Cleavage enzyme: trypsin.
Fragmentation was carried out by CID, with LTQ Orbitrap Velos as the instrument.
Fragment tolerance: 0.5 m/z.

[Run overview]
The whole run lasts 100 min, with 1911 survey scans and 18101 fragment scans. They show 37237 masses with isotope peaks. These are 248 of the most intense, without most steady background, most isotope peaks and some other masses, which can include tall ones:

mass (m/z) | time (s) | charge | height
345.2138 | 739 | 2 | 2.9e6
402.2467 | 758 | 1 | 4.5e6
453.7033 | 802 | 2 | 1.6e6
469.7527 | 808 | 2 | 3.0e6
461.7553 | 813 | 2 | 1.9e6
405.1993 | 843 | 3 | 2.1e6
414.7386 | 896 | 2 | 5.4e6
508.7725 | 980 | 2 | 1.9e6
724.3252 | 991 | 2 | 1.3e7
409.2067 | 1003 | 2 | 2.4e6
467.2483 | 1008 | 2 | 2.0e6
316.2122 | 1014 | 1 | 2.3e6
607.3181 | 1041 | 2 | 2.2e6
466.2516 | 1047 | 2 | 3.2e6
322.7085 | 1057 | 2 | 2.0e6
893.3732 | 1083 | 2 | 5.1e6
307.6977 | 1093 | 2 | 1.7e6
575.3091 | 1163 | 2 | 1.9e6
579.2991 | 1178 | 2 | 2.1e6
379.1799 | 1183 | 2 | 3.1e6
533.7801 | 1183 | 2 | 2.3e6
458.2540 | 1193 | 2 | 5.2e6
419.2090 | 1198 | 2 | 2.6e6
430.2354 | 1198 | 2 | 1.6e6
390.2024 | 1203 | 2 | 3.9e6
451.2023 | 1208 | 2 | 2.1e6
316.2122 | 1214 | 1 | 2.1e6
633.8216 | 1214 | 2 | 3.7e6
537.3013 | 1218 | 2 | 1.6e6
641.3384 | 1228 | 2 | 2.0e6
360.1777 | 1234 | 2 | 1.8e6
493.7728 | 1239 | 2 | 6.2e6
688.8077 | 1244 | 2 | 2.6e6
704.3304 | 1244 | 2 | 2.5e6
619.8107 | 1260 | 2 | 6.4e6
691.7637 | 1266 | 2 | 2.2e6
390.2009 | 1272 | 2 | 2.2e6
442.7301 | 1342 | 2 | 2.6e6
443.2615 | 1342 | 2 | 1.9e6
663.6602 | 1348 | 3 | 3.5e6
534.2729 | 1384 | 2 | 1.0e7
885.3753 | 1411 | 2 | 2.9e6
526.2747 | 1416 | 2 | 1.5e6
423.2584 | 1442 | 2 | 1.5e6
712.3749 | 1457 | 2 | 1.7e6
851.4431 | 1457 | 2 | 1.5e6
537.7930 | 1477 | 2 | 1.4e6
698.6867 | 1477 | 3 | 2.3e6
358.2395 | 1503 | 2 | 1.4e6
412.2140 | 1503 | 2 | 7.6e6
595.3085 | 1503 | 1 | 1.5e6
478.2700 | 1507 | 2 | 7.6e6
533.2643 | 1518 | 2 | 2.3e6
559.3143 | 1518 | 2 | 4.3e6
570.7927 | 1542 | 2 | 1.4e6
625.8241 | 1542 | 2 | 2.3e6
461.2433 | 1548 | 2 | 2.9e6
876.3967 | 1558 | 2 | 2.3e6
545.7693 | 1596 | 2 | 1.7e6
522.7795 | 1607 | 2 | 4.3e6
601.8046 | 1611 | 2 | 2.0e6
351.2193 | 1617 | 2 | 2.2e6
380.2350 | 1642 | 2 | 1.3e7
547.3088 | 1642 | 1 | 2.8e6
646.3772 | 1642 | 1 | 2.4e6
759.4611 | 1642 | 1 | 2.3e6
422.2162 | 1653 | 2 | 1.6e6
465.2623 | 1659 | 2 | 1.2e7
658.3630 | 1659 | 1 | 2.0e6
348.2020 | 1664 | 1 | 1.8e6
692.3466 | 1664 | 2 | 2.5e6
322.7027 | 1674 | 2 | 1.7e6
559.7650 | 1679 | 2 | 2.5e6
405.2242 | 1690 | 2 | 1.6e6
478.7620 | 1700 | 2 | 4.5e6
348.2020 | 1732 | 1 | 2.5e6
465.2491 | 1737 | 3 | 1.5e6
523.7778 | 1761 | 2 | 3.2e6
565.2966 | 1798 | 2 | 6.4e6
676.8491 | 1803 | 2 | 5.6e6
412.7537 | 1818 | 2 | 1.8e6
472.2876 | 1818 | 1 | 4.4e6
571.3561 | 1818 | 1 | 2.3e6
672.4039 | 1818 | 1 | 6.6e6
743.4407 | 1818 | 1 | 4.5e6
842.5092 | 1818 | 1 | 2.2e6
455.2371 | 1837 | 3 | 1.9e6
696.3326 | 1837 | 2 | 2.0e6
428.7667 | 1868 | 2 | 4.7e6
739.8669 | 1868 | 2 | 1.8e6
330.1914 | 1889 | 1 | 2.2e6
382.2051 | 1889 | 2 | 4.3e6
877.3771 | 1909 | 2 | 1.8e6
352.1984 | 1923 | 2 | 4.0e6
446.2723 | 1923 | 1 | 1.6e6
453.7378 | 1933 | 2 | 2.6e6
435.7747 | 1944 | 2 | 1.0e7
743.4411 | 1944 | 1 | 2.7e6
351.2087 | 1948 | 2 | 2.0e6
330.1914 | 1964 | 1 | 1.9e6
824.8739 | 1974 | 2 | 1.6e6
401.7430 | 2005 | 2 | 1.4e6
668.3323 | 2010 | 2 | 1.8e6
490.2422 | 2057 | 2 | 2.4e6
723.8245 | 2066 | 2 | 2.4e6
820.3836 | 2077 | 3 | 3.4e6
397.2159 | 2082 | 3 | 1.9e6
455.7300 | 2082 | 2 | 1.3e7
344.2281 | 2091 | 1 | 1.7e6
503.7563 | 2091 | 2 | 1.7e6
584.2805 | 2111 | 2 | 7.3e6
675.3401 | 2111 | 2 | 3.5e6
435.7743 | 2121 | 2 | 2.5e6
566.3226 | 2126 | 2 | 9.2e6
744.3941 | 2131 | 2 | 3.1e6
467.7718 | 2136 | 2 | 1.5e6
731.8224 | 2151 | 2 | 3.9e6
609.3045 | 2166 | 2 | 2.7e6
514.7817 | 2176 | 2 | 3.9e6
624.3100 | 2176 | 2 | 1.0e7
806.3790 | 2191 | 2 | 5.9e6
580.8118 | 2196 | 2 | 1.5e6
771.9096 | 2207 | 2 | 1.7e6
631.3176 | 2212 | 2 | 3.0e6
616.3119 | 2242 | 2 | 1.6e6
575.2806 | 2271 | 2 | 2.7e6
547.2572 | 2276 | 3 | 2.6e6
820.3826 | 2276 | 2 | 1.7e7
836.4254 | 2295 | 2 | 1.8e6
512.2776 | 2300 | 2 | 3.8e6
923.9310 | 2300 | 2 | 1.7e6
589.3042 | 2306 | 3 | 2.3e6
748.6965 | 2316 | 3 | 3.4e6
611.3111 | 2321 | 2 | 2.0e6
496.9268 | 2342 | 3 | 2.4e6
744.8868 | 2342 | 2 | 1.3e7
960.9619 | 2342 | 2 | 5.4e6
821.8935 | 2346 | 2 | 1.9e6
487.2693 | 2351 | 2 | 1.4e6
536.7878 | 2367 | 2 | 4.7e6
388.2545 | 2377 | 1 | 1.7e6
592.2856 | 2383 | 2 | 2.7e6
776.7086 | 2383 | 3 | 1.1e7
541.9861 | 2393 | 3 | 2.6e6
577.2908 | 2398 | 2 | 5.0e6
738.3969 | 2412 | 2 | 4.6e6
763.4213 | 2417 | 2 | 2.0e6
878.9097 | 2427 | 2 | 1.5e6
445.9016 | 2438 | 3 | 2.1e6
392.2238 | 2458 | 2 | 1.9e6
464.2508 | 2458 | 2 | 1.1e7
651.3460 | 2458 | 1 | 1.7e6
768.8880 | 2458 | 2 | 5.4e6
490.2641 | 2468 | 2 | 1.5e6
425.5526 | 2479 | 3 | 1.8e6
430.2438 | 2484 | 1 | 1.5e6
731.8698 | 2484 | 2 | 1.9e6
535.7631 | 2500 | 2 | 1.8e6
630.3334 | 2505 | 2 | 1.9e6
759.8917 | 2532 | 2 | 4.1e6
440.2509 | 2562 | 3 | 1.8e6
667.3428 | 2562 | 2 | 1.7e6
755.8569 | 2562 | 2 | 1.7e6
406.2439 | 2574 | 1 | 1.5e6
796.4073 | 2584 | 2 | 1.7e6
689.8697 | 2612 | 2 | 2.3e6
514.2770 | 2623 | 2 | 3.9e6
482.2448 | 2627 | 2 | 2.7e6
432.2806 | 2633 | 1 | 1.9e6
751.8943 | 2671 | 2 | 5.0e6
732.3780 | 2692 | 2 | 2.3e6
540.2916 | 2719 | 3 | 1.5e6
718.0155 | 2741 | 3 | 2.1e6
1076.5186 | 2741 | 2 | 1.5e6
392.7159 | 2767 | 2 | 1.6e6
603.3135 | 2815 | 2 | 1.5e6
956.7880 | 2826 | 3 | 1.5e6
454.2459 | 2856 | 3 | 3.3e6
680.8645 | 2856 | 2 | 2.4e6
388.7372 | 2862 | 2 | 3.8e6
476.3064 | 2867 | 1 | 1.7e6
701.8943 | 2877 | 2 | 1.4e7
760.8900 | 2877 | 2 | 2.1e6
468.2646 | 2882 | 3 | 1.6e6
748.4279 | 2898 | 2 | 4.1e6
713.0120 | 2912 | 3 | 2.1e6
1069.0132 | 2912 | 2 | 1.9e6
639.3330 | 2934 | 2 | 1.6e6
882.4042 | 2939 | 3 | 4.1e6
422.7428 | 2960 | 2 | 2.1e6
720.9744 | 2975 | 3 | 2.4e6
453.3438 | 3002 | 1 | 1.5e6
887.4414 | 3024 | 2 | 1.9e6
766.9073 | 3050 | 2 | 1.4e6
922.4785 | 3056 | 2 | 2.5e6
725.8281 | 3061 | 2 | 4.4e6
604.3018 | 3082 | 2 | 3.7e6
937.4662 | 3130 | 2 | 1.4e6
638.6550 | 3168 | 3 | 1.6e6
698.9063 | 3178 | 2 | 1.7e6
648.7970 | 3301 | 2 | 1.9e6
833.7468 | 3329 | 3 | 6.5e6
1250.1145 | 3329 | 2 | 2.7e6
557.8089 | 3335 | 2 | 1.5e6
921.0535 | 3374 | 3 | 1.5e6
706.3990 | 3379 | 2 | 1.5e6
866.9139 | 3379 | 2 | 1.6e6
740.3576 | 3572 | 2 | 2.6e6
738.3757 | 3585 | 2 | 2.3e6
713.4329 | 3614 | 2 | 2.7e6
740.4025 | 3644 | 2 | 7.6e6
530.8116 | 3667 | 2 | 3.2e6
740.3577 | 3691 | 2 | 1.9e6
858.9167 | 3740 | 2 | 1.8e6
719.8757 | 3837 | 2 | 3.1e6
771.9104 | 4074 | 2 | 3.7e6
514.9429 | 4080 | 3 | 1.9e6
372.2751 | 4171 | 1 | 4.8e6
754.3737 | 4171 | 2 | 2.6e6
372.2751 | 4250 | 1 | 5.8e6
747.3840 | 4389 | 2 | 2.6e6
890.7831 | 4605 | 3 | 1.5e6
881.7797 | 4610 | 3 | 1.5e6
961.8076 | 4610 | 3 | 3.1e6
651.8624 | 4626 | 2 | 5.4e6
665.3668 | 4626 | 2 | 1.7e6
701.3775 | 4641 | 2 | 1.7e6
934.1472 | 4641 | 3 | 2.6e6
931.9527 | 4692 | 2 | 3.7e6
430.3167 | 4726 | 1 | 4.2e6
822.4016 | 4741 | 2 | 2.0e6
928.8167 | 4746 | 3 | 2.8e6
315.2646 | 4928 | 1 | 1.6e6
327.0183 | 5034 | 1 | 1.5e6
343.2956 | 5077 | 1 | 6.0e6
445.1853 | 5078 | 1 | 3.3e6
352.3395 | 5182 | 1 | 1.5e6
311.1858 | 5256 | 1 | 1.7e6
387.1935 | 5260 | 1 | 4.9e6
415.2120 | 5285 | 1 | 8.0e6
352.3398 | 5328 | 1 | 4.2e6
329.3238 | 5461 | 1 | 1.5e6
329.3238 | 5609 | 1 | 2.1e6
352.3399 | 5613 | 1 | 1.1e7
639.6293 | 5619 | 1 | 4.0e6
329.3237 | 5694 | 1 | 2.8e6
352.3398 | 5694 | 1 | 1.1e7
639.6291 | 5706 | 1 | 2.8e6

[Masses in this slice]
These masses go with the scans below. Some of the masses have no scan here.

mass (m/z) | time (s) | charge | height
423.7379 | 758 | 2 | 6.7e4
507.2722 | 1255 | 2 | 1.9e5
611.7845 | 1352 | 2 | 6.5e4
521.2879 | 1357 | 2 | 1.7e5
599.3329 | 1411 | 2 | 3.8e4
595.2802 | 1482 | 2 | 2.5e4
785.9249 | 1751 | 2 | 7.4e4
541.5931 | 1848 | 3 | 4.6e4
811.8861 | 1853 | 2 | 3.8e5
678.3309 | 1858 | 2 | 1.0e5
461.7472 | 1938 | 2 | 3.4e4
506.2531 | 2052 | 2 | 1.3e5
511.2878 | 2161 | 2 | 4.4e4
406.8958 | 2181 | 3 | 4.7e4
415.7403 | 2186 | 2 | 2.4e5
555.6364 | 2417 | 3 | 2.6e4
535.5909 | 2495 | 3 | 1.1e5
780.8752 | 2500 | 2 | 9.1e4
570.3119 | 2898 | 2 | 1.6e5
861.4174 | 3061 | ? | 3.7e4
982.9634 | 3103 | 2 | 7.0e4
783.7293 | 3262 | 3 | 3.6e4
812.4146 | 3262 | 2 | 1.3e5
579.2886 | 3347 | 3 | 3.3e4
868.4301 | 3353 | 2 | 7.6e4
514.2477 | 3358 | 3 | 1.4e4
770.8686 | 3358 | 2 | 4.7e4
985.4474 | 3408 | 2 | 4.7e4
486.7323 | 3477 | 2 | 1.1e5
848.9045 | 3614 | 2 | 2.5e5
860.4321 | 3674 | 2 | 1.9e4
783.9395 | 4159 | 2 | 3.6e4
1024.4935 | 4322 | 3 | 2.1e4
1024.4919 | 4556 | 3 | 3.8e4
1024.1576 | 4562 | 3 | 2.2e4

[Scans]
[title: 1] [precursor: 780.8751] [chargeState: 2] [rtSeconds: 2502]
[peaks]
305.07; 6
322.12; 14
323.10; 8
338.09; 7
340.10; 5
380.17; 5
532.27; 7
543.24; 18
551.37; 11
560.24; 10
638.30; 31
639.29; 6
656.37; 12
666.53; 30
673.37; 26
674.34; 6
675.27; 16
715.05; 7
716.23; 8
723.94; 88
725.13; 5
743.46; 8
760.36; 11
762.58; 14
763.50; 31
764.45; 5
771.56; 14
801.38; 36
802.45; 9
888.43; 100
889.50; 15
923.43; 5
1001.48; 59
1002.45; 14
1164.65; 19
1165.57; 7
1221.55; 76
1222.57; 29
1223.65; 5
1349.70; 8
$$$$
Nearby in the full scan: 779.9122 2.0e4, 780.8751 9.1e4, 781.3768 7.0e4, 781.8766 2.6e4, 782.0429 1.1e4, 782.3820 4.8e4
Ion assignments: y2 +YR 338.09, y4 +NV 551.37, y5 +S 638.30, y6 +Y 801.38, y7 +S 888.43, y8 +I 1001.48, y9 +Y 1164.65, y10 +G 1221.55, y11 +Q 1349.70, y11++ 675.27, y12++ +P 723.94, b3 +NPQ 340.10, b5 +GY 560.24, b6 +I 673.37, b7 +S 760.36, b8 +Y 923.43, y11-H2O++ 666.53, y12-H2O++ 715.05, b3-H2O 322.12, b4-NH3 380.17, b5-NH3 543.24, b6-NH3 656.37, b7-NH3 743.46, a5 532.27, y5 13C 639.29, b6 13C 674.34, y6 13C 802.45, y7 13C 889.50, y8 13C 1002.45, y9 13C 1165.57, y10 13C 1222.57
Shortlist:
1. NPQGYISYSNVYR: 99%

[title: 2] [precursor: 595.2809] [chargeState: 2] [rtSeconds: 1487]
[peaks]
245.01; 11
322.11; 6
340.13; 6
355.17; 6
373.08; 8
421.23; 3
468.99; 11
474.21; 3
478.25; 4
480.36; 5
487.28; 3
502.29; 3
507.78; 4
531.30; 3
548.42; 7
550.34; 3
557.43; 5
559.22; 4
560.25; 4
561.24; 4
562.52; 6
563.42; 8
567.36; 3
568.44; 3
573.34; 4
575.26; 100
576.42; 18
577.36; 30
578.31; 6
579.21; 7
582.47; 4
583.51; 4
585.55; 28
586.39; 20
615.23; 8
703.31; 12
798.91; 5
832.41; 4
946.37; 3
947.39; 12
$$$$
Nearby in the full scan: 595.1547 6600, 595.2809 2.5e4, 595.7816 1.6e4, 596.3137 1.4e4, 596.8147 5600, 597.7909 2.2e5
Ion assignments: y2 +M(ox)R 322.11, y3 +V 421.23, y4 +G 478.25, y5 +P 575.26, y6 +Q 703.31, y7 +E 832.41, y8 +D 947.39, y8++ 474.21, b4 487.28, b5 +Q 615.23, b3-H2O 340.13, y5 13C 576.42
Shortlist:
1. EIDEQPGVM(ox)R: 99%

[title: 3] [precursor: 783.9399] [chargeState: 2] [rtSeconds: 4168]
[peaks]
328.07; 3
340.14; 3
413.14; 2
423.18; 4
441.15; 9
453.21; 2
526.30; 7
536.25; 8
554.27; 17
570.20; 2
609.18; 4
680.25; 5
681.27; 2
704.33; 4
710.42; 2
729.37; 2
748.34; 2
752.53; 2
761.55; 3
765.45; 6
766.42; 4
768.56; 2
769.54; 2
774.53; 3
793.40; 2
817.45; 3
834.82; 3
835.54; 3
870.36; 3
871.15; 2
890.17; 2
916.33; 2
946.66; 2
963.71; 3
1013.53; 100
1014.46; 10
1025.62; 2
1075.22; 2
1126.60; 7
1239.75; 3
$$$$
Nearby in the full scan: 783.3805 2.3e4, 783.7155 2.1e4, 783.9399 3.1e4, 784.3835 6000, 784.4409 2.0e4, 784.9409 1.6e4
Ion assignments: y6 704.33, y7 +L 817.45, y9 +PV 1013.53, y10 +I 1126.60, y11 +L 1239.75, b3 +TPE 328.07, b4 +L 441.15, b5 +I 554.27, b4-H2O 423.18, b5-H2O 536.25, a5 526.30, a8 835.54, y9 13C 1014.46
Shortlist:
1. TPELIPVLTDEAIR: 90%

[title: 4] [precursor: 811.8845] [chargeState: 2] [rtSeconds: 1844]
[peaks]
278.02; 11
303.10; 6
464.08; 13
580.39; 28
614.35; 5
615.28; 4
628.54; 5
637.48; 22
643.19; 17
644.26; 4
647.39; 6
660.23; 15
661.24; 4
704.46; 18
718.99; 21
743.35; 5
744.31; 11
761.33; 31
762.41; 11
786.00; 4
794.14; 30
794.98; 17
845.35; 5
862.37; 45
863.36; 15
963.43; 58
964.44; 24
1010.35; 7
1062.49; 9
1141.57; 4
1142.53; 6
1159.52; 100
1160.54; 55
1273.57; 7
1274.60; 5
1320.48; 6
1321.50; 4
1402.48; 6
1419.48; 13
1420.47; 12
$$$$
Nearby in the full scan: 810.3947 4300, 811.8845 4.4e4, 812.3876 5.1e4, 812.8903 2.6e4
Ion assignments: y3 +VGK 303.10, y6 +NTE 647.39, y7 +N 761.33, y8 +T 862.37, y9 +T 963.43, y10 +V 1062.49, y11 +P 1159.52, y11++ 580.39, y12 +N 1273.57, y12++ 637.48, y13++ +Y 718.99, b4 464.08, b6 +PV 660.23, b12 1320.48, b13 +V 1419.48, y11-H2O 1141.57, y11-NH3 1142.53, b6-NH3 643.19, b13-NH3 1402.48, b7-NH3 or y7-NH3 744.31, b6-NH3 13C 644.26, b6 13C 661.24, y7 13C 762.41, y8 13C 863.36, y9 13C 964.44, y11 13C 1160.54, y12 13C 1274.60, b12 13C 1321.50, b13 13C 1420.47
Shortlist:
1. GEYNPVTTNNTEVGK: 99%

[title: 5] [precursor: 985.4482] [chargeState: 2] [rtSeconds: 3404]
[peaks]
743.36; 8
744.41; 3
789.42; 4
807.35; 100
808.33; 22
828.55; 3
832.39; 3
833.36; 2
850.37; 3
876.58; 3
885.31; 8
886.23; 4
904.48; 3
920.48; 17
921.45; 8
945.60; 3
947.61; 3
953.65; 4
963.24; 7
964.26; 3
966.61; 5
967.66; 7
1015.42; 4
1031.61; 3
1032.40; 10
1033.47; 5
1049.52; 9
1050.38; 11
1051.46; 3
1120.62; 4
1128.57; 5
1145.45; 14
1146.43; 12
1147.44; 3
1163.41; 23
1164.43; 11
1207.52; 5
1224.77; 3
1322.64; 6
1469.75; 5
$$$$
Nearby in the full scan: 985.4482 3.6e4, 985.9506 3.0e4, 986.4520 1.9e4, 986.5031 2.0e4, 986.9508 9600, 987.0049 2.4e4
Ion assignments: y7 807.35, y8 +I 920.48, y9 +E 1049.52, y10 +A 1120.62, y11 +S 1207.52, y12 +D 1322.64, y13 +M(ox) 1469.75, y14++ +W 828.55, y15++ +N 885.31, b7 850.37, b9 +AE 1050.38, b10 +I 1163.41, y7-H2O 789.42, y9-H2O 1031.61, b7-H2O 832.39, b8-NH3 904.48, b10-H2O 1145.45, b9-H2O or y9-NH3 1032.40, y7 13C 808.33, b9 13C 1051.46, b10 13C 1164.43
Shortlist:
1. SINWM(ox)DSAEIPTM(ox)DISK: 99%

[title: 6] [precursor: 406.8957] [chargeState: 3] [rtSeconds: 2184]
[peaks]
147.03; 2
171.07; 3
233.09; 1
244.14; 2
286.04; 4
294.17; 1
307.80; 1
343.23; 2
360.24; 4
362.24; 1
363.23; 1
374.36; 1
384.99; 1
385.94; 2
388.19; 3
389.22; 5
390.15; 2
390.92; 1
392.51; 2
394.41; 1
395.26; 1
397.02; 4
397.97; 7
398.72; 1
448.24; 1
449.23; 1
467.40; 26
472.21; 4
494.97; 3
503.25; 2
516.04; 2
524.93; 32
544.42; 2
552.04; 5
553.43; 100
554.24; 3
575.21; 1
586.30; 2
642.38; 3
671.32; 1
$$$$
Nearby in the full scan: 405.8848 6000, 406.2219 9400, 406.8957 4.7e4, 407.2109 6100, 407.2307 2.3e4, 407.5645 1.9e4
Ion assignments: y3 +VPK 343.23, y4 +E 472.21, y6 +GI 642.38, y7++ +K 385.94, y8++ +Y 467.40, y9++ +D 524.93, y10++ +G 553.43, b2 +LG 171.07, b3 +D 286.04
Shortlist:
1. LGDYKGIEVPK: 99%

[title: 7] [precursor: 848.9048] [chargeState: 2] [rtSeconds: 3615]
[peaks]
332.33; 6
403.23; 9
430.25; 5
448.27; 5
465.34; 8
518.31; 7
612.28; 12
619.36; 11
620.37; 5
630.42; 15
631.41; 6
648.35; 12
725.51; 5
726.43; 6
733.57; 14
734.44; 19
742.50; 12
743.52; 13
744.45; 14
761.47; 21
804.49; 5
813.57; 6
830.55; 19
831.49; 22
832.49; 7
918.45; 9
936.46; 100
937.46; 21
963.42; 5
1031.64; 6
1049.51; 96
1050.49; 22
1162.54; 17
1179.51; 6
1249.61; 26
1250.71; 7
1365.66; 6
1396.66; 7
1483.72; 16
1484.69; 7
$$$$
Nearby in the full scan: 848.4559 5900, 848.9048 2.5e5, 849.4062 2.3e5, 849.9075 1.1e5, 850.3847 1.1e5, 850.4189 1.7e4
Ion assignments: y3 +GQK 332.33, y4 +A 403.23, y6 +TD 619.36, y7 +D 734.44, y9 +SD 936.46, y10 +L 1049.51, y11 +I 1162.54, y12 +S 1249.61, y13 +F 1396.66, y14 +S 1483.72, y14++ 742.50, b4 448.27, b6 +SI 648.35, b7 +L 761.47, b9 +SD 963.42, b11 +DT 1179.51, b13 +DA 1365.66, y9-H2O 918.45, y10-H2O 1031.64, b4-H2O 430.25, b6-H2O 630.42, b7-H2O 743.52, b7-NH3 744.45, b8-H2O 830.55, b8-NH3 831.49, y14-H2O++ or a7 733.57, b8-NH3 13C 832.49, y9 13C 937.46, y10 13C 1050.49, y12 13C 1250.71, y14 13C 1484.69
Shortlist:
1. NVSFSILSDDTDAGQK: 99%

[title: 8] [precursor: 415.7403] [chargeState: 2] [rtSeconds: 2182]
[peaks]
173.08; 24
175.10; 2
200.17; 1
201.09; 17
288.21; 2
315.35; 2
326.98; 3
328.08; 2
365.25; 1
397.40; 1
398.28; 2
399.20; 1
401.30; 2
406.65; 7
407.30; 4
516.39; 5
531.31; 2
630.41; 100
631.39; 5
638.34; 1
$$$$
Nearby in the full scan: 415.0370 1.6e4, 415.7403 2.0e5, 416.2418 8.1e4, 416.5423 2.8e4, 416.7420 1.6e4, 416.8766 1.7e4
Ion assignments: y1 +R 175.10, y2 +L 288.21, y3 +L 401.30, y4 +D 516.39, y5 +N 630.41, b2 +TV 201.09, b3 +N 315.35, b6-H2O 638.34, a2 173.08, y5 13C 631.39
Shortlist:
1. TVNDLLR: 95%

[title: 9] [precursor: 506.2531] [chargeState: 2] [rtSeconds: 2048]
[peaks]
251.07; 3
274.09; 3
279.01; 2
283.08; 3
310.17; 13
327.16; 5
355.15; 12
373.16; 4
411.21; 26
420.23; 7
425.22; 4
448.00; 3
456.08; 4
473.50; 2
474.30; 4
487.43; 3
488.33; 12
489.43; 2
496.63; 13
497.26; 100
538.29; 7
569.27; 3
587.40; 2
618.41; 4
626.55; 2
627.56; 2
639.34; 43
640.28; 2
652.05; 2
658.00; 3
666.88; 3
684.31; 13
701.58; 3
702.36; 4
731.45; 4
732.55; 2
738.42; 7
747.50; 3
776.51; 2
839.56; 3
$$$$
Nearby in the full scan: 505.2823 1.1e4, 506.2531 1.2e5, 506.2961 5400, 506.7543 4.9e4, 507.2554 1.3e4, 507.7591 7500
Ion assignments: y2 +YK 310.17, y3 +D 425.22, y4 +I 538.29, y5 +T 639.34, y6 +V 738.42, y7 +T 839.56, y7++ 420.23, b3 +GDT 274.09, b4 +V 373.16, b5 +T 474.30, b6 +I 587.40, b7 +D 702.36, y7-H2O++ 411.21, b4-H2O 355.15, b6-H2O 569.27, b7-H2O 684.31, precursor-H2O++ 497.26, y5 13C 640.28
Shortlist:
1. GDTVTIDYK: 99%

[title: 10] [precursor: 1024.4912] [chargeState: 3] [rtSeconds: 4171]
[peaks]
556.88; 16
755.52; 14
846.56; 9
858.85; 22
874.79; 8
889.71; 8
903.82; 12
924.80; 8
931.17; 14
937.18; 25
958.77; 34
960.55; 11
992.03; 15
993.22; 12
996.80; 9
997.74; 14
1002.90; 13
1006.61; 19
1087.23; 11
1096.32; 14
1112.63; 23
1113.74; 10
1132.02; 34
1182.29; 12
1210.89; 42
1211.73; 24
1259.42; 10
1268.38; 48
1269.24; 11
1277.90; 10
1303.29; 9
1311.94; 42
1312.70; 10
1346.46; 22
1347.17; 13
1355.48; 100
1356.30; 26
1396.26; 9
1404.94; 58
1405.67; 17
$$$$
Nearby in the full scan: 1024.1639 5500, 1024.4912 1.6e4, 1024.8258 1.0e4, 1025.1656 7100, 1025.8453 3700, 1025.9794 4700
Ion assignments: y7 755.52, y10 +PFI 1112.63, y10++ 556.88, y18++ 958.77, y20++ +QF 1096.32, y21++ +A 1132.02, y23++ +GT 1210.89, y24++ +D 1268.38, y25++ +S 1311.94, y27++ +VS 1404.94, y27+++ 937.18, y25-H2O++ 1303.29, y27-H2O++ 1396.26, y16++ or b17++ 858.85, y10 13C 1113.74
Shortlist:
1. VYVSSDGTAQFSISN(deam)SAEDPFIAIHAESK: 40%
2. VYVSSDGTAQ(deam)FSISNSAEDPFIAIHAESK: 25%
3. VYVSSDGTAQFSISNSAEDPFIAIHAESK picked at isotope +1: 20%

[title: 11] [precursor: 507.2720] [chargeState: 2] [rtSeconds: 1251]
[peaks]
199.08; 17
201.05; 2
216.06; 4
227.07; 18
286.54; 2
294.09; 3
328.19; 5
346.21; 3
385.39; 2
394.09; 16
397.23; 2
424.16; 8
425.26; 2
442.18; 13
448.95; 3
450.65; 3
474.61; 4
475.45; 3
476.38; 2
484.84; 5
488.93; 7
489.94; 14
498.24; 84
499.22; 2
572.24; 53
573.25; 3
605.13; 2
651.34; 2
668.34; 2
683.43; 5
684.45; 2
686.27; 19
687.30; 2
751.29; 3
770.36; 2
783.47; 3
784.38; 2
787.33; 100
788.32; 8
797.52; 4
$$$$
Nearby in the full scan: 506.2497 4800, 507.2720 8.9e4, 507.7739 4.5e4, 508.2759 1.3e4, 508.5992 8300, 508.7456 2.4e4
Ion assignments: y3 +GNR 346.21, y5 +PE 572.24, y5++ 286.54, y6 +N 686.27, y7 +T 787.33, y7++ 394.09, y8++ +I 450.65, b2 +II 227.07, b3 +T 328.19, b4 +N 442.18, y7-NH3 770.36, b4-H2O 424.16, b6-NH3 651.34, a2 199.08, precursor-H2O++ 498.24, y5 13C 573.25, y6 13C 687.30, y7 13C 788.32
Shortlist:
1. IITNPEGNR: 99%

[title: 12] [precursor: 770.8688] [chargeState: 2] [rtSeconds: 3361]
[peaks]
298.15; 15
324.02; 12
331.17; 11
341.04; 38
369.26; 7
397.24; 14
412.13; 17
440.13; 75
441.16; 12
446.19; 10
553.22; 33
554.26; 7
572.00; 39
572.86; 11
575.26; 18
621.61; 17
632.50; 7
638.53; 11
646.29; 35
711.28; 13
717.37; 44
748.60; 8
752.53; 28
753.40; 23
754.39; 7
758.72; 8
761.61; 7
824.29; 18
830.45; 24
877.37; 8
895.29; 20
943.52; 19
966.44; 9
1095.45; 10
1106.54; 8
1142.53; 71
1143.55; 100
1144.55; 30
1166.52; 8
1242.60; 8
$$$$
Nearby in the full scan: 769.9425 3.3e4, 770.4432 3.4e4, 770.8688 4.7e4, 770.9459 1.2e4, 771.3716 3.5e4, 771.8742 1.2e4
Ion assignments: y4 446.19, y5 +E 575.26, y6 +A 646.29, y7 +A 717.37, y8 +I 830.45, y9 +L 943.52, y10 +Y 1106.54, b6 711.28, b7 +I 824.29, b8 +A 895.29, b9 +A 966.44, b10 +E 1095.45, b11 +A 1166.52, b8-H2O 877.37
Shortlist:
1. SSEMYLIAAEAEAR: 99%

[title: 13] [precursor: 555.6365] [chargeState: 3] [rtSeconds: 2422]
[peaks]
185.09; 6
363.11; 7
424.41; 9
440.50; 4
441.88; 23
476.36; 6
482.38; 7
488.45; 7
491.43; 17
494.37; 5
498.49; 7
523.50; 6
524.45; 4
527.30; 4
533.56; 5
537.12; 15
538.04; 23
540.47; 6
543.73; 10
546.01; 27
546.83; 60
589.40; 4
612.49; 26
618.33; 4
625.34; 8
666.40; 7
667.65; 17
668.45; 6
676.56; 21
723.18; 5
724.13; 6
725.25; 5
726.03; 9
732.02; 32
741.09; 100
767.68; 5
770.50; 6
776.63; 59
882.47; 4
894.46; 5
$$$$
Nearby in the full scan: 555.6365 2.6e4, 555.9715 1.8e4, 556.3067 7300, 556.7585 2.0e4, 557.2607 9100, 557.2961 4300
Ion assignments: y5 625.34, y8 +GTV 882.47, y8++ 441.88, y9++ +V 491.43, y11++ +LE 612.49, y12++ +Q 676.56, y13++ +E 741.09, y14++ +A 776.63, b2 +IA 185.09, b11++ 589.40, y10-H2O++ 546.83, y13-H2O++ 732.02, b5-H2O 537.12, b6-H2O 666.40, a5 527.30
Shortlist:
1. IAEQLEVGTVHINNK: 99%

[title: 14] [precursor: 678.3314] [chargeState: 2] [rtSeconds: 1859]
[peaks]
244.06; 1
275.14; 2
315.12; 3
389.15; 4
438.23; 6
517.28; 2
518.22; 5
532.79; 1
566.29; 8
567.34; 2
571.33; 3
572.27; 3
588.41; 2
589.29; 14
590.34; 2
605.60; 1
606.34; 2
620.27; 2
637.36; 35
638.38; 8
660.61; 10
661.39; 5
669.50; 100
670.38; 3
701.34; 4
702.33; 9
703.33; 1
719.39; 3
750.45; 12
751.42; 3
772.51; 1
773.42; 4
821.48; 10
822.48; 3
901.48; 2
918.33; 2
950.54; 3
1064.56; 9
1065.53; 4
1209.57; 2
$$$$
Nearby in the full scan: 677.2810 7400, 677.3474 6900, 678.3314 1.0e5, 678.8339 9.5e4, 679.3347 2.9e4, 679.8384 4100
Ion assignments: y3 +YQK 438.23, y4 +Q 566.29, y5 +A 637.36, y6 +I 750.45, y7 +A 821.48, y8 +E 950.54, y9 +N 1064.56, b5 606.34, b6 +I 719.39, b8 +AQ 918.33, y5-NH3 620.27, b3-NH3 389.15, b4-H2O 517.28, b4-NH3 518.22, b5-NH3 589.29, b6-H2O 701.34, b6-NH3 702.33, b7-NH3 773.42, b8-NH3 901.48, precursor-H2O++ 669.50, y4 13C 567.34, b5-NH3 13C 590.34, y5 13C 638.38, b6-NH3 13C 703.33, y6 13C 751.42, y7 13C 822.48, y9 13C 1065.53
Shortlist:
1. QYNEAIAQYQK: 99%

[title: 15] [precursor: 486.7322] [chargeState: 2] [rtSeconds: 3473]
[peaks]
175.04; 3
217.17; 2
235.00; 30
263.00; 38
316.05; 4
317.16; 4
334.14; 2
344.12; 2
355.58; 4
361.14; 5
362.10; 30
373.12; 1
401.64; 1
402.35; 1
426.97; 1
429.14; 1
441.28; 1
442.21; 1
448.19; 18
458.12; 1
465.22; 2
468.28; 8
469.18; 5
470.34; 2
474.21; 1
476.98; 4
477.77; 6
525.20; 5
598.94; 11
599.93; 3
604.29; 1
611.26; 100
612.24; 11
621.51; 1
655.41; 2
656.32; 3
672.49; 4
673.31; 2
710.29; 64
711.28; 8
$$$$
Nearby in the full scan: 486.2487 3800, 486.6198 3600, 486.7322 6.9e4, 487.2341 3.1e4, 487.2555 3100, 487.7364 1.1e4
Ion assignments: y1 +R 175.04, y2 +W 361.14, y3 +S 448.19, y4 +Y 611.26, y5 +V 710.29, y5++ 355.58, b2 +DF 263.00, b3 +V 362.10, b4 +Y 525.20, b5 +S 612.24, a2 235.00, precursor-H2O++ 477.77, y5 13C 711.28
Shortlist:
1. DFVYSWR: 99%

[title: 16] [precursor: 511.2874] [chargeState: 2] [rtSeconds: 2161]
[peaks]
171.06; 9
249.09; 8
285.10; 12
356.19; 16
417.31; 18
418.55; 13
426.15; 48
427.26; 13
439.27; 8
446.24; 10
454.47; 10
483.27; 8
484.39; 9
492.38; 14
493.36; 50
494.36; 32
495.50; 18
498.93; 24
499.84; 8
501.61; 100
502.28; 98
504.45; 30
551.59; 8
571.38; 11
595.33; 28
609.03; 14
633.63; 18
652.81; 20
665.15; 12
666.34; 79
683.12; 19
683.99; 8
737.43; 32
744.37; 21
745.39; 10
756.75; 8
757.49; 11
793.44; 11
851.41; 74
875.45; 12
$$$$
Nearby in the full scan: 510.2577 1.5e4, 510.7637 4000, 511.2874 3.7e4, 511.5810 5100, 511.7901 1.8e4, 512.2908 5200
Ion assignments: y5 595.33, y6 +A 666.34, y7 +A 737.43, y8 +N 851.41, y8++ 426.15, y9++ +I 483.27, b2 +GI 171.06, b3 +N 285.10, b4 +A 356.19, b5 +A 427.26, b9 875.45, precursor-H2O++ 502.28
Shortlist:
1. GINAATYLAK: 99%

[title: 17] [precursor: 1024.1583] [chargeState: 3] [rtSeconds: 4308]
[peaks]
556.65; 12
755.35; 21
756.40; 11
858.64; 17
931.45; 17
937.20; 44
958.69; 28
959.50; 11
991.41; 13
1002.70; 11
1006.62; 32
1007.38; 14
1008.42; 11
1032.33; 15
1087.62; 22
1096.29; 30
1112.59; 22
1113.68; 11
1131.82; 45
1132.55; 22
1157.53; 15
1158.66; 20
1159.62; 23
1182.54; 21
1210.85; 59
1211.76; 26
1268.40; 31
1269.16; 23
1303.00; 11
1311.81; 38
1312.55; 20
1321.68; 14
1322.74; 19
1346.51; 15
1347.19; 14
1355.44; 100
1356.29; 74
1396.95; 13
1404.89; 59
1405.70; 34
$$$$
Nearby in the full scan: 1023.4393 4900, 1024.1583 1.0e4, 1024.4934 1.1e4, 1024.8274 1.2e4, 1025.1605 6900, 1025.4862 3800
Ion assignments: y7 755.35, y10 +PFI 1112.59, y10++ 556.65, y16++ 858.64, y18++ +SI 958.69, y19++ +F 1032.33, y20++ +Q 1096.29, y21++ +A 1131.82, y22++ +T 1182.54, y23++ +G 1210.85, y24++ +D 1268.40, y25++ +S 1311.81, y27++ +VS 1404.89, b22++ 1158.66, b10-NH3 or y28+++ 991.41, b13 or y26++ 1355.44, y7 13C 756.40, y10 13C 1113.68
Shortlist:
1. VYVSSDGTAQFSISNSAEDPFIAIHAESK: 90%

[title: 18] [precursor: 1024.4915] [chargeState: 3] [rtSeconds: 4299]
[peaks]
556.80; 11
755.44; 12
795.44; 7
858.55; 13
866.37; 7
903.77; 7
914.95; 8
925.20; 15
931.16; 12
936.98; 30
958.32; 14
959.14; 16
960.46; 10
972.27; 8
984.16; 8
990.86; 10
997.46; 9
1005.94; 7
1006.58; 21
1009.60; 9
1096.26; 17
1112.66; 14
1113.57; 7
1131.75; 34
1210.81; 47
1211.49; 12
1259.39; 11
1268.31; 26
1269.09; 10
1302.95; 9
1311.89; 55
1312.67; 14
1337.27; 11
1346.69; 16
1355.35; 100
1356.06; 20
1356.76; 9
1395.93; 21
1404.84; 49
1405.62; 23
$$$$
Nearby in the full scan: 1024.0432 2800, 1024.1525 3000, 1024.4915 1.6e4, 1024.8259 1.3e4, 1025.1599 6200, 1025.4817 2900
Ion assignments: y7 755.44, y10 +PFI 1112.66, y10++ 556.80, y12 +ED 1356.76, y16++ 858.55, y17++ +I 914.95, y18++ +S 958.32, y20++ +QF 1096.26, y21++ +A 1131.75, y23++ +GT 1210.81, y24++ +D 1268.31, y25++ +S 1311.89, y26++ +S 1355.35, y26+++ 903.77, y27++ +V 1404.84, y27+++ 936.98, y27-H2O++ 1395.93, y10 13C 1113.57
Shortlist:
1. VYVSSDGTAQFSISNSAEDPFIAIHAESK picked at isotope +1: 85%

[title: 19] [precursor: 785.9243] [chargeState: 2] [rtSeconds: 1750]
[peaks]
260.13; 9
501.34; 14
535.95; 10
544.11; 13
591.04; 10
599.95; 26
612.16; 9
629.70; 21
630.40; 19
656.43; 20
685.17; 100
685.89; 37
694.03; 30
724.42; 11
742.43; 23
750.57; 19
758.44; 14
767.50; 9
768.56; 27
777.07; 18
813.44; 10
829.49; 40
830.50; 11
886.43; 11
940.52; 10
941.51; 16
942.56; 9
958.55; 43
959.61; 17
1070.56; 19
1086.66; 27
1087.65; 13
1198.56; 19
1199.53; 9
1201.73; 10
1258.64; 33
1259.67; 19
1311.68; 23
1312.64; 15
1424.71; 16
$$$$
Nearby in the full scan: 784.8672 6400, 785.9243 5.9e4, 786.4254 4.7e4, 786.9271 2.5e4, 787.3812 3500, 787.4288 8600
Ion assignments: y2 +LK 260.13, y4 +QI 501.34, y5 +E 630.40, y6 +Q 758.44, y7 +A 829.49, y8 +E 958.55, y9 +K 1086.66, y9++ 544.11, y10 +D 1201.73, y11 +G 1258.64, y12++ +Q 694.03, y13++ +L 750.57, b7 742.43, b8 +A 813.44, b9 +Q 941.51, b10 +E 1070.56, b10++ 535.95, b11 +Q 1198.56, b11++ 599.95, b12 +I 1311.68, b12++ 656.43, b13 +L 1424.71, y8-H2O 940.52, y12-H2O++ 685.17, b7-H2O 724.42, precursor-H2O++ 777.07, y7 13C 830.50, b9 13C 942.56, y8 13C 959.61, y9 13C 1087.65, b11 13C 1199.53, y11 13C 1259.67, b12 13C 1312.64
Shortlist:
1. ALQGDKEAQEQILK: 99%

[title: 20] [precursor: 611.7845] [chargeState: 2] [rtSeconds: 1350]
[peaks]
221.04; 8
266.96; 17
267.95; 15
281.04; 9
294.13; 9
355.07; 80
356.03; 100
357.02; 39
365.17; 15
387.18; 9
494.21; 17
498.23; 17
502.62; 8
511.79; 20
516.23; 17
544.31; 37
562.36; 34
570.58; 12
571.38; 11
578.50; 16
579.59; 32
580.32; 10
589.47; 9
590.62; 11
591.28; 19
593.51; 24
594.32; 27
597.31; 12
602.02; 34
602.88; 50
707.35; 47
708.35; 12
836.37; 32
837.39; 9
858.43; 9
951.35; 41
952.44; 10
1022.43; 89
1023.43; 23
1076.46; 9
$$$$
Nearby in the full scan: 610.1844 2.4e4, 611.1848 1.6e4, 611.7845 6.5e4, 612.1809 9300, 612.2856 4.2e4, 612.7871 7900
Ion assignments: y2 +M(ox)K 294.13, y3 +A 365.17, y4 +E 494.21, y6 +VN 707.35, y7 +E 836.37, y8 +D 951.35, y9 +A 1022.43, y9++ 511.79, y10++ +T 562.36, b4 387.18, b5 +E 516.23, b8 +VNE 858.43, b10 +AM(ox) 1076.46, y5-NH3 591.28, y9-H2O++ 502.62, b5-H2O 498.23, b6-H2O 597.31, precursor-H2O++ 602.88, y6 13C 708.35, y7 13C 837.39, y8 13C 952.44, y9 13C 1023.43
Shortlist:
1. VTADEVNEAM(ox)K: 99%

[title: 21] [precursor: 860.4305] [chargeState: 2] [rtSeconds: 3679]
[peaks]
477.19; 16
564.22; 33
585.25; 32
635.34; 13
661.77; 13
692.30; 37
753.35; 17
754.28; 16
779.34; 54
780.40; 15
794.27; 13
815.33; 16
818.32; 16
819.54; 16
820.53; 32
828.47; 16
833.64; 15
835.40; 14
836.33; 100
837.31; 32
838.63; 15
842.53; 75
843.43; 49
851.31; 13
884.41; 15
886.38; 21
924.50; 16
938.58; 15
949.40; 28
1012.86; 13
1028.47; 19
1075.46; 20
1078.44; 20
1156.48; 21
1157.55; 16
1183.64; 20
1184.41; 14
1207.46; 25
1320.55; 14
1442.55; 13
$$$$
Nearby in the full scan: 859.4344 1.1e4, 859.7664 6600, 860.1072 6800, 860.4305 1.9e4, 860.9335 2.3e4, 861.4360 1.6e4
Ion assignments: y4 477.19, y5 +S 564.22, y6 +A 635.34, y7 +G 692.30, y8 +S 779.34, y9 +G 836.33, y10 +L 949.40, y11 +E 1078.44, y12 +E 1207.46, y13 +L 1320.55, b8 884.41, b10 +GS 1028.47, b12 +GA 1156.48, b15 +SAQ 1442.55, y9-H2O 818.32, b7-H2O 753.35, b9-NH3 924.50, precursor-H2O++ 851.31, y8 13C 780.40, y9 13C 837.31, b12 13C 1157.55
Shortlist:
1. ANTILEELGSGASAQMK: 99%

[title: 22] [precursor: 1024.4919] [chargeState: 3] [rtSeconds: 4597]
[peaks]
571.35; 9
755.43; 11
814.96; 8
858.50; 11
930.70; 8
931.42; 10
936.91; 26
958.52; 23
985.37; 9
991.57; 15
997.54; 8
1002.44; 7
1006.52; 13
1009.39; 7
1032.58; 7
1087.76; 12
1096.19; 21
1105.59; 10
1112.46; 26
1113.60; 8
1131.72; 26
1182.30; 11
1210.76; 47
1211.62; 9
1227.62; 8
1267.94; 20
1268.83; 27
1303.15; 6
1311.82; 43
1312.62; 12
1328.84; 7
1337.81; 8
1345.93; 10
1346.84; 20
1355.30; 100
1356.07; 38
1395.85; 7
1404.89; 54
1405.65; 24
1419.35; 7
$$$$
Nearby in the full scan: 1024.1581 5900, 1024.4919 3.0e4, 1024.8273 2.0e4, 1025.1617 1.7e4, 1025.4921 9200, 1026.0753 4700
Ion assignments: y5 571.35, y7 +AI 755.43, y10 +PFI 1112.46, y11 +D 1227.62, y15++ 814.96, y16++ +S 858.50, y18++ +SI 958.52, y20++ +QF 1096.19, y21++ +A 1131.72, y22++ +T 1182.30, y23++ +G 1210.76, y24++ +D 1267.94, y25++ +S 1311.82, y26++ +S 1355.30, y27++ +V 1404.89, y27+++ 936.91, b27++ 1419.35, y9-H2O 997.54, y27-H2O++ 1395.85, y10 13C 1113.60
Shortlist:
1. VYVSSDGTAQFSISNSAEDPFIAIHAESK picked at isotope +1: 90%

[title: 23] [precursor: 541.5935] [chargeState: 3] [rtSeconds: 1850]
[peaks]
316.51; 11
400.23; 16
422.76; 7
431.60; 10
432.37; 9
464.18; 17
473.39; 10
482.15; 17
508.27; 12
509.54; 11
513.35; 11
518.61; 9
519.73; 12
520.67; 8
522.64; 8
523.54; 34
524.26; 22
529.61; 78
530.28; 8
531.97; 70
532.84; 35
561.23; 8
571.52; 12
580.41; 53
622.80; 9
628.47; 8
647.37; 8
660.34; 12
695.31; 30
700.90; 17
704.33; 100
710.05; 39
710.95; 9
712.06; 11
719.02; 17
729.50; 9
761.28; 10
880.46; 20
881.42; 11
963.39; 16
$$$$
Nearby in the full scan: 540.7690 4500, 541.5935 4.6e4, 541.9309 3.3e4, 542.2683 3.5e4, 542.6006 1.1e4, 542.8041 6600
The same neutral mass as scan 4, at another charge and at about the same time. Shared peaks include scan 4's b4, b6, y6, y9, y11++ and y13++.
Ion assignments: y6 647.37, y9 +TTN 963.39, y9++ 482.15, y10++ +V 531.97, y11++ +P 580.41, y13++ +YN 719.02, b4 464.18, b5 +P 561.23, b6 +V 660.34, y9-H2O++ 473.39, y12-H2O++ 628.47, y8++ or b8++ 431.60, b13++ or y13-H2O++ 710.05, b7 or y7 761.28
Shortlist:
1. GEYNPVTTNNTEVGK: 99%

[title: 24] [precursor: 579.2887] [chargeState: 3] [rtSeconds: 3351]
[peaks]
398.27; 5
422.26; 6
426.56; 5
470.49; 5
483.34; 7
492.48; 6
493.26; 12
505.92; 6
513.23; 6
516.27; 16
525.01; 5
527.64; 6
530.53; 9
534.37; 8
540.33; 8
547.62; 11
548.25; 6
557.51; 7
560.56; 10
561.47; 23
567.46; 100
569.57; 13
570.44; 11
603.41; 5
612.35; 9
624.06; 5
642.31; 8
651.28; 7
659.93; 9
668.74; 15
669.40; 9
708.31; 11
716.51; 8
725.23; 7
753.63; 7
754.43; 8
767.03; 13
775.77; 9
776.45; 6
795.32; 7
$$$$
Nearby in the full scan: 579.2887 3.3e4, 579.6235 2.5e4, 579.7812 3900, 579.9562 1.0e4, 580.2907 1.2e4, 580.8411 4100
Compared with scan 21, the neutral mass is about 16.00 Da heavier. Shifted by that mass: scan 21's y4 to 493.26, y6 to 651.28, y7 to 708.31.
Ion assignments: y3 +QM(ox)K 422.26, y4 +A 493.26, y6 +AS 651.28, y7 +G 708.31, y8++ +S 398.27, y10++ +LG 483.34, y11++ +E 547.62, y12++ +E 612.35, y13++ +L 668.74, y15++ +TI 775.77, b5 513.23, b6 +E 642.31, y13-H2O++ 659.93, y15-H2O++ 767.03, b7-NH3 754.43
Shortlist:
1. ANTILEELGSGASAQM(ox)K: 99%

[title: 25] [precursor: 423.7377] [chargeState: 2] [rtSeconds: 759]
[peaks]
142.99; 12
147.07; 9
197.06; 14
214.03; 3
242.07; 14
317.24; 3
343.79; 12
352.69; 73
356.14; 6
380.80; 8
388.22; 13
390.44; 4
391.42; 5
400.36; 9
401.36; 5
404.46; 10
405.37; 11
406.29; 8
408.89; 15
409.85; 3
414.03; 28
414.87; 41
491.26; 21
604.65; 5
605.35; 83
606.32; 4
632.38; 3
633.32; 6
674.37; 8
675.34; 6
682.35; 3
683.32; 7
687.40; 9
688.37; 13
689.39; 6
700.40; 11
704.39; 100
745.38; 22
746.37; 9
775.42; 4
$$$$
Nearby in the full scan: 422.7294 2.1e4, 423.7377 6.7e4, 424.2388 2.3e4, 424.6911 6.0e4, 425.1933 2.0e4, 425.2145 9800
Ion assignments: y1 +K 147.07, y3 +AV 317.24, y5 +SS 491.26, y6 +N 605.35, y7 +V 704.39, y7++ 352.69, y8 +A 775.42, y8++ 388.22, b2 +AA 142.99, b3 +V 242.07, b4 +N 356.14, b8 700.40, y7-NH3 687.40, y7-H2O++ 343.79, b8-H2O 682.35, b8-NH3 683.32, a3 214.03, precursor-H2O++ 414.87, y6 13C 606.32
Shortlist:
1. AAVNSSAVK: 99%

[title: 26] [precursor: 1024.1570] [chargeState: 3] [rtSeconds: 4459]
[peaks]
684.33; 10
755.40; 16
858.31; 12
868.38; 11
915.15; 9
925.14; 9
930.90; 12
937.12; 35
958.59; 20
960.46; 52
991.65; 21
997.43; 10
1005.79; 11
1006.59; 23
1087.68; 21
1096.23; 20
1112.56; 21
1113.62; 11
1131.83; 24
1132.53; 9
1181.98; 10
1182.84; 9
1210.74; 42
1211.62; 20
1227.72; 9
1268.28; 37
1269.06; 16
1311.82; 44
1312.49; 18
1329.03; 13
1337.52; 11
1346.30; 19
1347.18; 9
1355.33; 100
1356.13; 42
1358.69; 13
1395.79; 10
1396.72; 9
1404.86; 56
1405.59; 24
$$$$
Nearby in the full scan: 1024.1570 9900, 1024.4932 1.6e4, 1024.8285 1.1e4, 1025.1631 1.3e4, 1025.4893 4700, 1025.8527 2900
Same precursor as scan 17, but 3 min later. Recurring here: scan 17's y10, y18++, y20++, y21++, y23++, y24++, y25++ and y27++.
Ion assignments: y6 684.33, y7 +A 755.40, y8 +I 868.38, y10 +PF 1112.56, y11 +D 1227.72, y17++ 915.15, y18++ +S 958.59, y20++ +QF 1096.23, y21++ +A 1131.83, y22++ +T 1181.98, y23++ +G 1210.74, y24++ +D 1268.28, y25++ +S 1311.82, y26++ +S 1355.33, y27++ +V 1404.86, y27+++ 937.12, y9-H2O 997.43, y16++ or b17++ 858.31, y10 13C 1113.62
Shortlist:
1. VYVSSDGTAQFSISNSAEDPFIAIHAESK: 99%

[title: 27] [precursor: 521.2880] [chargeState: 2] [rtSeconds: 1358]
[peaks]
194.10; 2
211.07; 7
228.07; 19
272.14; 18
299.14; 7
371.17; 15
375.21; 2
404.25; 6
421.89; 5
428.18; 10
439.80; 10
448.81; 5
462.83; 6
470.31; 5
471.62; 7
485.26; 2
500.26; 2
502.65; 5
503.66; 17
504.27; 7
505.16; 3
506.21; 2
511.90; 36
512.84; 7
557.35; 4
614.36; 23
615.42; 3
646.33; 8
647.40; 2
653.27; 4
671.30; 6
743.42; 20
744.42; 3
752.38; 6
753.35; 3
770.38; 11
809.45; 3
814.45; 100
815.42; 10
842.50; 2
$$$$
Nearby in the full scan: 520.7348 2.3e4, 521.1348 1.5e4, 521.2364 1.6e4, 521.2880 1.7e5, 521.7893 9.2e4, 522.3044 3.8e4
Ion assignments: y2 +PR 272.14, y3 +V 371.17, y4 +V 470.31, y5 +S 557.35, y6 +G 614.36, y7 +E 743.42, y8 +A 814.45, b2 +VQ 228.07, b3 +A 299.14, b4 +E 428.18, b5 +G 485.26, b7 +SV 671.30, b8 +V 770.38, b2-NH3 211.07, b7-H2O 653.27, b8-H2O 752.38, precursor-H2O++ 511.90, y6 13C 615.42, y7 13C 744.42, y8 13C 815.42
Shortlist:
1. VQAEGSVVPR: 99%

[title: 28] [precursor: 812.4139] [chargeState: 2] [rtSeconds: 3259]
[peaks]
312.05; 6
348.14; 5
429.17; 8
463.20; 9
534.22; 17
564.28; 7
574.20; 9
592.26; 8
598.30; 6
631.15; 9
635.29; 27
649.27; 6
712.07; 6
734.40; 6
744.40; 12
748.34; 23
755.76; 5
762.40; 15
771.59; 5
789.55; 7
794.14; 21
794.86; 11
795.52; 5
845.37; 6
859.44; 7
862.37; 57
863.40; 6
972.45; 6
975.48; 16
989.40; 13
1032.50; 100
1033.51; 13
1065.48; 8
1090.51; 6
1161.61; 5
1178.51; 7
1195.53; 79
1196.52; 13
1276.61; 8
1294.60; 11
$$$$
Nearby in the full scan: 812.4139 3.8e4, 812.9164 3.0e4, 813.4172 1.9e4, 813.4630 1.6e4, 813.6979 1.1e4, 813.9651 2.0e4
Ion assignments: y3 +SNK 348.14, y4 +D 463.20, y5 +A 534.22, y6 +T 635.29, y7 +L 748.34, y8 +N 862.37, y9 +L 975.48, y10 +G 1032.50, y11 +Y 1195.53, y11++ 598.30, y12 +V 1294.60, y14++ +SE 755.76, b4 429.17, b5 +Y 592.26, b6 +G 649.27, b7 +L 762.40, b9 +NL 989.40, b10 +T 1090.51, b11 +A 1161.61, b12 +D 1276.61, y8-NH3 845.37, y11-NH3 1178.51, b3-H2O 312.05, b5-H2O 574.20, b6-H2O 631.15, b7-H2O 744.40, b8-NH3 859.44, b9-NH3 972.45, a5 564.28, a7 734.40, y8 13C 863.40, y10 13C 1033.51, y11 13C 1196.52
Shortlist:
1. LSEVYGLNLTADSNK: 99%

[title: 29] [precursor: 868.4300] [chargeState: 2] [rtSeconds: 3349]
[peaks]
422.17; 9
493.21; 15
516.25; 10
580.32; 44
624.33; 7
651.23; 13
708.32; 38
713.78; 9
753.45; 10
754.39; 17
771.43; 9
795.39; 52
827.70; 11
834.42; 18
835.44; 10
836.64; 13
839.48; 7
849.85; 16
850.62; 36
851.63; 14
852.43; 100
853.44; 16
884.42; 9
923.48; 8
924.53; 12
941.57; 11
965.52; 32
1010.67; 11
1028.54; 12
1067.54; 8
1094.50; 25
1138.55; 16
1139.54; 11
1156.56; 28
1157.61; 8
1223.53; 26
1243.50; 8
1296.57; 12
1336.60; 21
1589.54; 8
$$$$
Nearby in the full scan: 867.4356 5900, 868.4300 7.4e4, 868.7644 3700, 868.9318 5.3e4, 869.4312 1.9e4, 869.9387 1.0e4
Same neutral mass as scan 24, in a different charge state and at about the same time. Shared peaks include that scan's y3, y4, y6 and y7.
Ion assignments: y3 +QM(ox)K 422.17, y4 +A 493.21, y5 +S 580.32, y6 +A 651.23, y7 +G 708.32, y8 +S 795.39, y9 +G 852.43, y10 +L 965.52, y11 +E 1094.50, y12 +E 1223.53, y13 +L 1336.60, b7 771.43, b8 +L 884.42, b9 +G 941.57, b10 +S 1028.54, b12 +GA 1156.56, b13 +S 1243.50, b16 +AQM(ox) 1589.54, y9-H2O 834.42, b6-H2O 624.33, b7-H2O 753.45, b7-NH3 754.39, b9-H2O 923.48, b9-NH3 924.53, b11-H2O 1067.54, b12-H2O 1138.55, b14-H2O 1296.57, y9-H2O 13C 835.44, y9 13C 853.44, b12 13C 1157.61
Shortlist:
1. ANTILEELGSGASAQM(ox)K: 99%

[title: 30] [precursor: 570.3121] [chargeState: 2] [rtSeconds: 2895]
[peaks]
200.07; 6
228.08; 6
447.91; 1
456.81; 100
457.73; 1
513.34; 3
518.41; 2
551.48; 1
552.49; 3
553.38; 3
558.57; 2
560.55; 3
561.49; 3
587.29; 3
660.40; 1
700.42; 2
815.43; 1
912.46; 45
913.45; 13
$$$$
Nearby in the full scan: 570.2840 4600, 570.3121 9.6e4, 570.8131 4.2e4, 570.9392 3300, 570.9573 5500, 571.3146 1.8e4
Ion assignments: y5 587.29, y6 +I 700.42, y7 +D 815.43, y8 +P 912.46, y8++ 456.81, y9++ +L 513.34, b2 +NL 228.08, b5 +PDI 553.38, a2 200.07, y8 13C 913.45
Shortlist:
1. NLPDINNALR: 99%

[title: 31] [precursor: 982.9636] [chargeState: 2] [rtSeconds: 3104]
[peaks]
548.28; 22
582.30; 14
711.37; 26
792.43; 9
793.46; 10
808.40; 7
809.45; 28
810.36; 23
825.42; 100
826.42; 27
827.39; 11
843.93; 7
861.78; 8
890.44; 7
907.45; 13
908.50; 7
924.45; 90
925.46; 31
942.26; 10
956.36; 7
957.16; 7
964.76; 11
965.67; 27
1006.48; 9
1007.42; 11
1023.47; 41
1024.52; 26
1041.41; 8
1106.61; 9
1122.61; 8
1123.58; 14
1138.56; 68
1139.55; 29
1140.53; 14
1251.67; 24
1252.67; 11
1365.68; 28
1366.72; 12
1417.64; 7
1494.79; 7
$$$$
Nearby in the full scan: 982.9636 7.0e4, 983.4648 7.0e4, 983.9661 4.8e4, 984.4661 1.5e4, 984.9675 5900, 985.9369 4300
Ion assignments: y5 548.28, y6 +Y 711.37, y7 +N 825.42, y8 +V 924.45, y9 +V 1023.47, y10 +D 1138.56, y11 +L 1251.67, y12 +N 1365.68, y13 +E 1494.79, b7 827.39, b9 +DV 1041.41, b12 +VNY 1417.64, y7-NH3 808.40, y8-NH3 907.45, y9-NH3 1006.48, b5-H2O 582.30, b7-H2O 809.45, b10-H2O 1122.61, b10-NH3 1123.58, y7 13C 826.42, y8-NH3 13C 908.50, y8 13C 925.46, y10 13C 1139.55, y11 13C 1252.67, y12 13C 1366.72
Shortlist:
1. ELNNENLDVVNYTDNAK: 99%

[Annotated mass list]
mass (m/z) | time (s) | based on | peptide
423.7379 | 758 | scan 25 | AAVNSSAVK
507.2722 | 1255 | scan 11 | IITNPEGNR
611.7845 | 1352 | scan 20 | VTADEVNEAM(ox)K
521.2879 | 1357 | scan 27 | VQAEGSVVPR
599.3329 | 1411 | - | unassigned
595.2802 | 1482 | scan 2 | EIDEQPGVM(ox)R
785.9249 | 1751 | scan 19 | ALQGDKEAQEQILK
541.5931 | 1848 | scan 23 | GEYNPVTTNNTEVGK
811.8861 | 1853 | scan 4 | GEYNPVTTNNTEVGK
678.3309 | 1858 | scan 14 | QYNEAIAQYQK
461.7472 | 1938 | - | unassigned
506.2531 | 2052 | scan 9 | GDTVTIDYK
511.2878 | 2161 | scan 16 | GINAATYLAK
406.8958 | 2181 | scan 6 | LGDYKGIEVPK
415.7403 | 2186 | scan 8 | TVNDLLR
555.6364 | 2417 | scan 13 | IAEQLEVGTVHINNK
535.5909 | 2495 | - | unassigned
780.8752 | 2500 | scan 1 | NPQGYISYSNVYR
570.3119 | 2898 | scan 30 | NLPDINNALR
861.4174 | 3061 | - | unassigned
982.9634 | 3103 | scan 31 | ELNNENLDVVNYTDNAK
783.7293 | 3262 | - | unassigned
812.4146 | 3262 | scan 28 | LSEVYGLNLTADSNK
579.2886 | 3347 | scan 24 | ANTILEELGSGASAQM(ox)K
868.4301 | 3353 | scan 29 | ANTILEELGSGASAQM(ox)K
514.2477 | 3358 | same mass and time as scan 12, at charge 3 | SSEMYLIAAEAEAR
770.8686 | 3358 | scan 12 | SSEMYLIAAEAEAR
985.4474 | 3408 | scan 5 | SINWM(ox)DSAEIPTM(ox)DISK
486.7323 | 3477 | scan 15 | DFVYSWR
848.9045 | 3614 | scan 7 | NVSFSILSDDTDAGQK
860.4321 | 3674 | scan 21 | ANTILEELGSGASAQMK
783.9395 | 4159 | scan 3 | TPELIPVLTDEAIR
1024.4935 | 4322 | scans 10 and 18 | VYVSSDGTAQFSISNSAEDPFIAIHAESK picked at isotope +1
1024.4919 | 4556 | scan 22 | VYVSSDGTAQFSISNSAEDPFIAIHAESK picked at isotope +1
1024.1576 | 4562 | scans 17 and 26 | VYVSSDGTAQFSISNSAEDPFIAIHAESK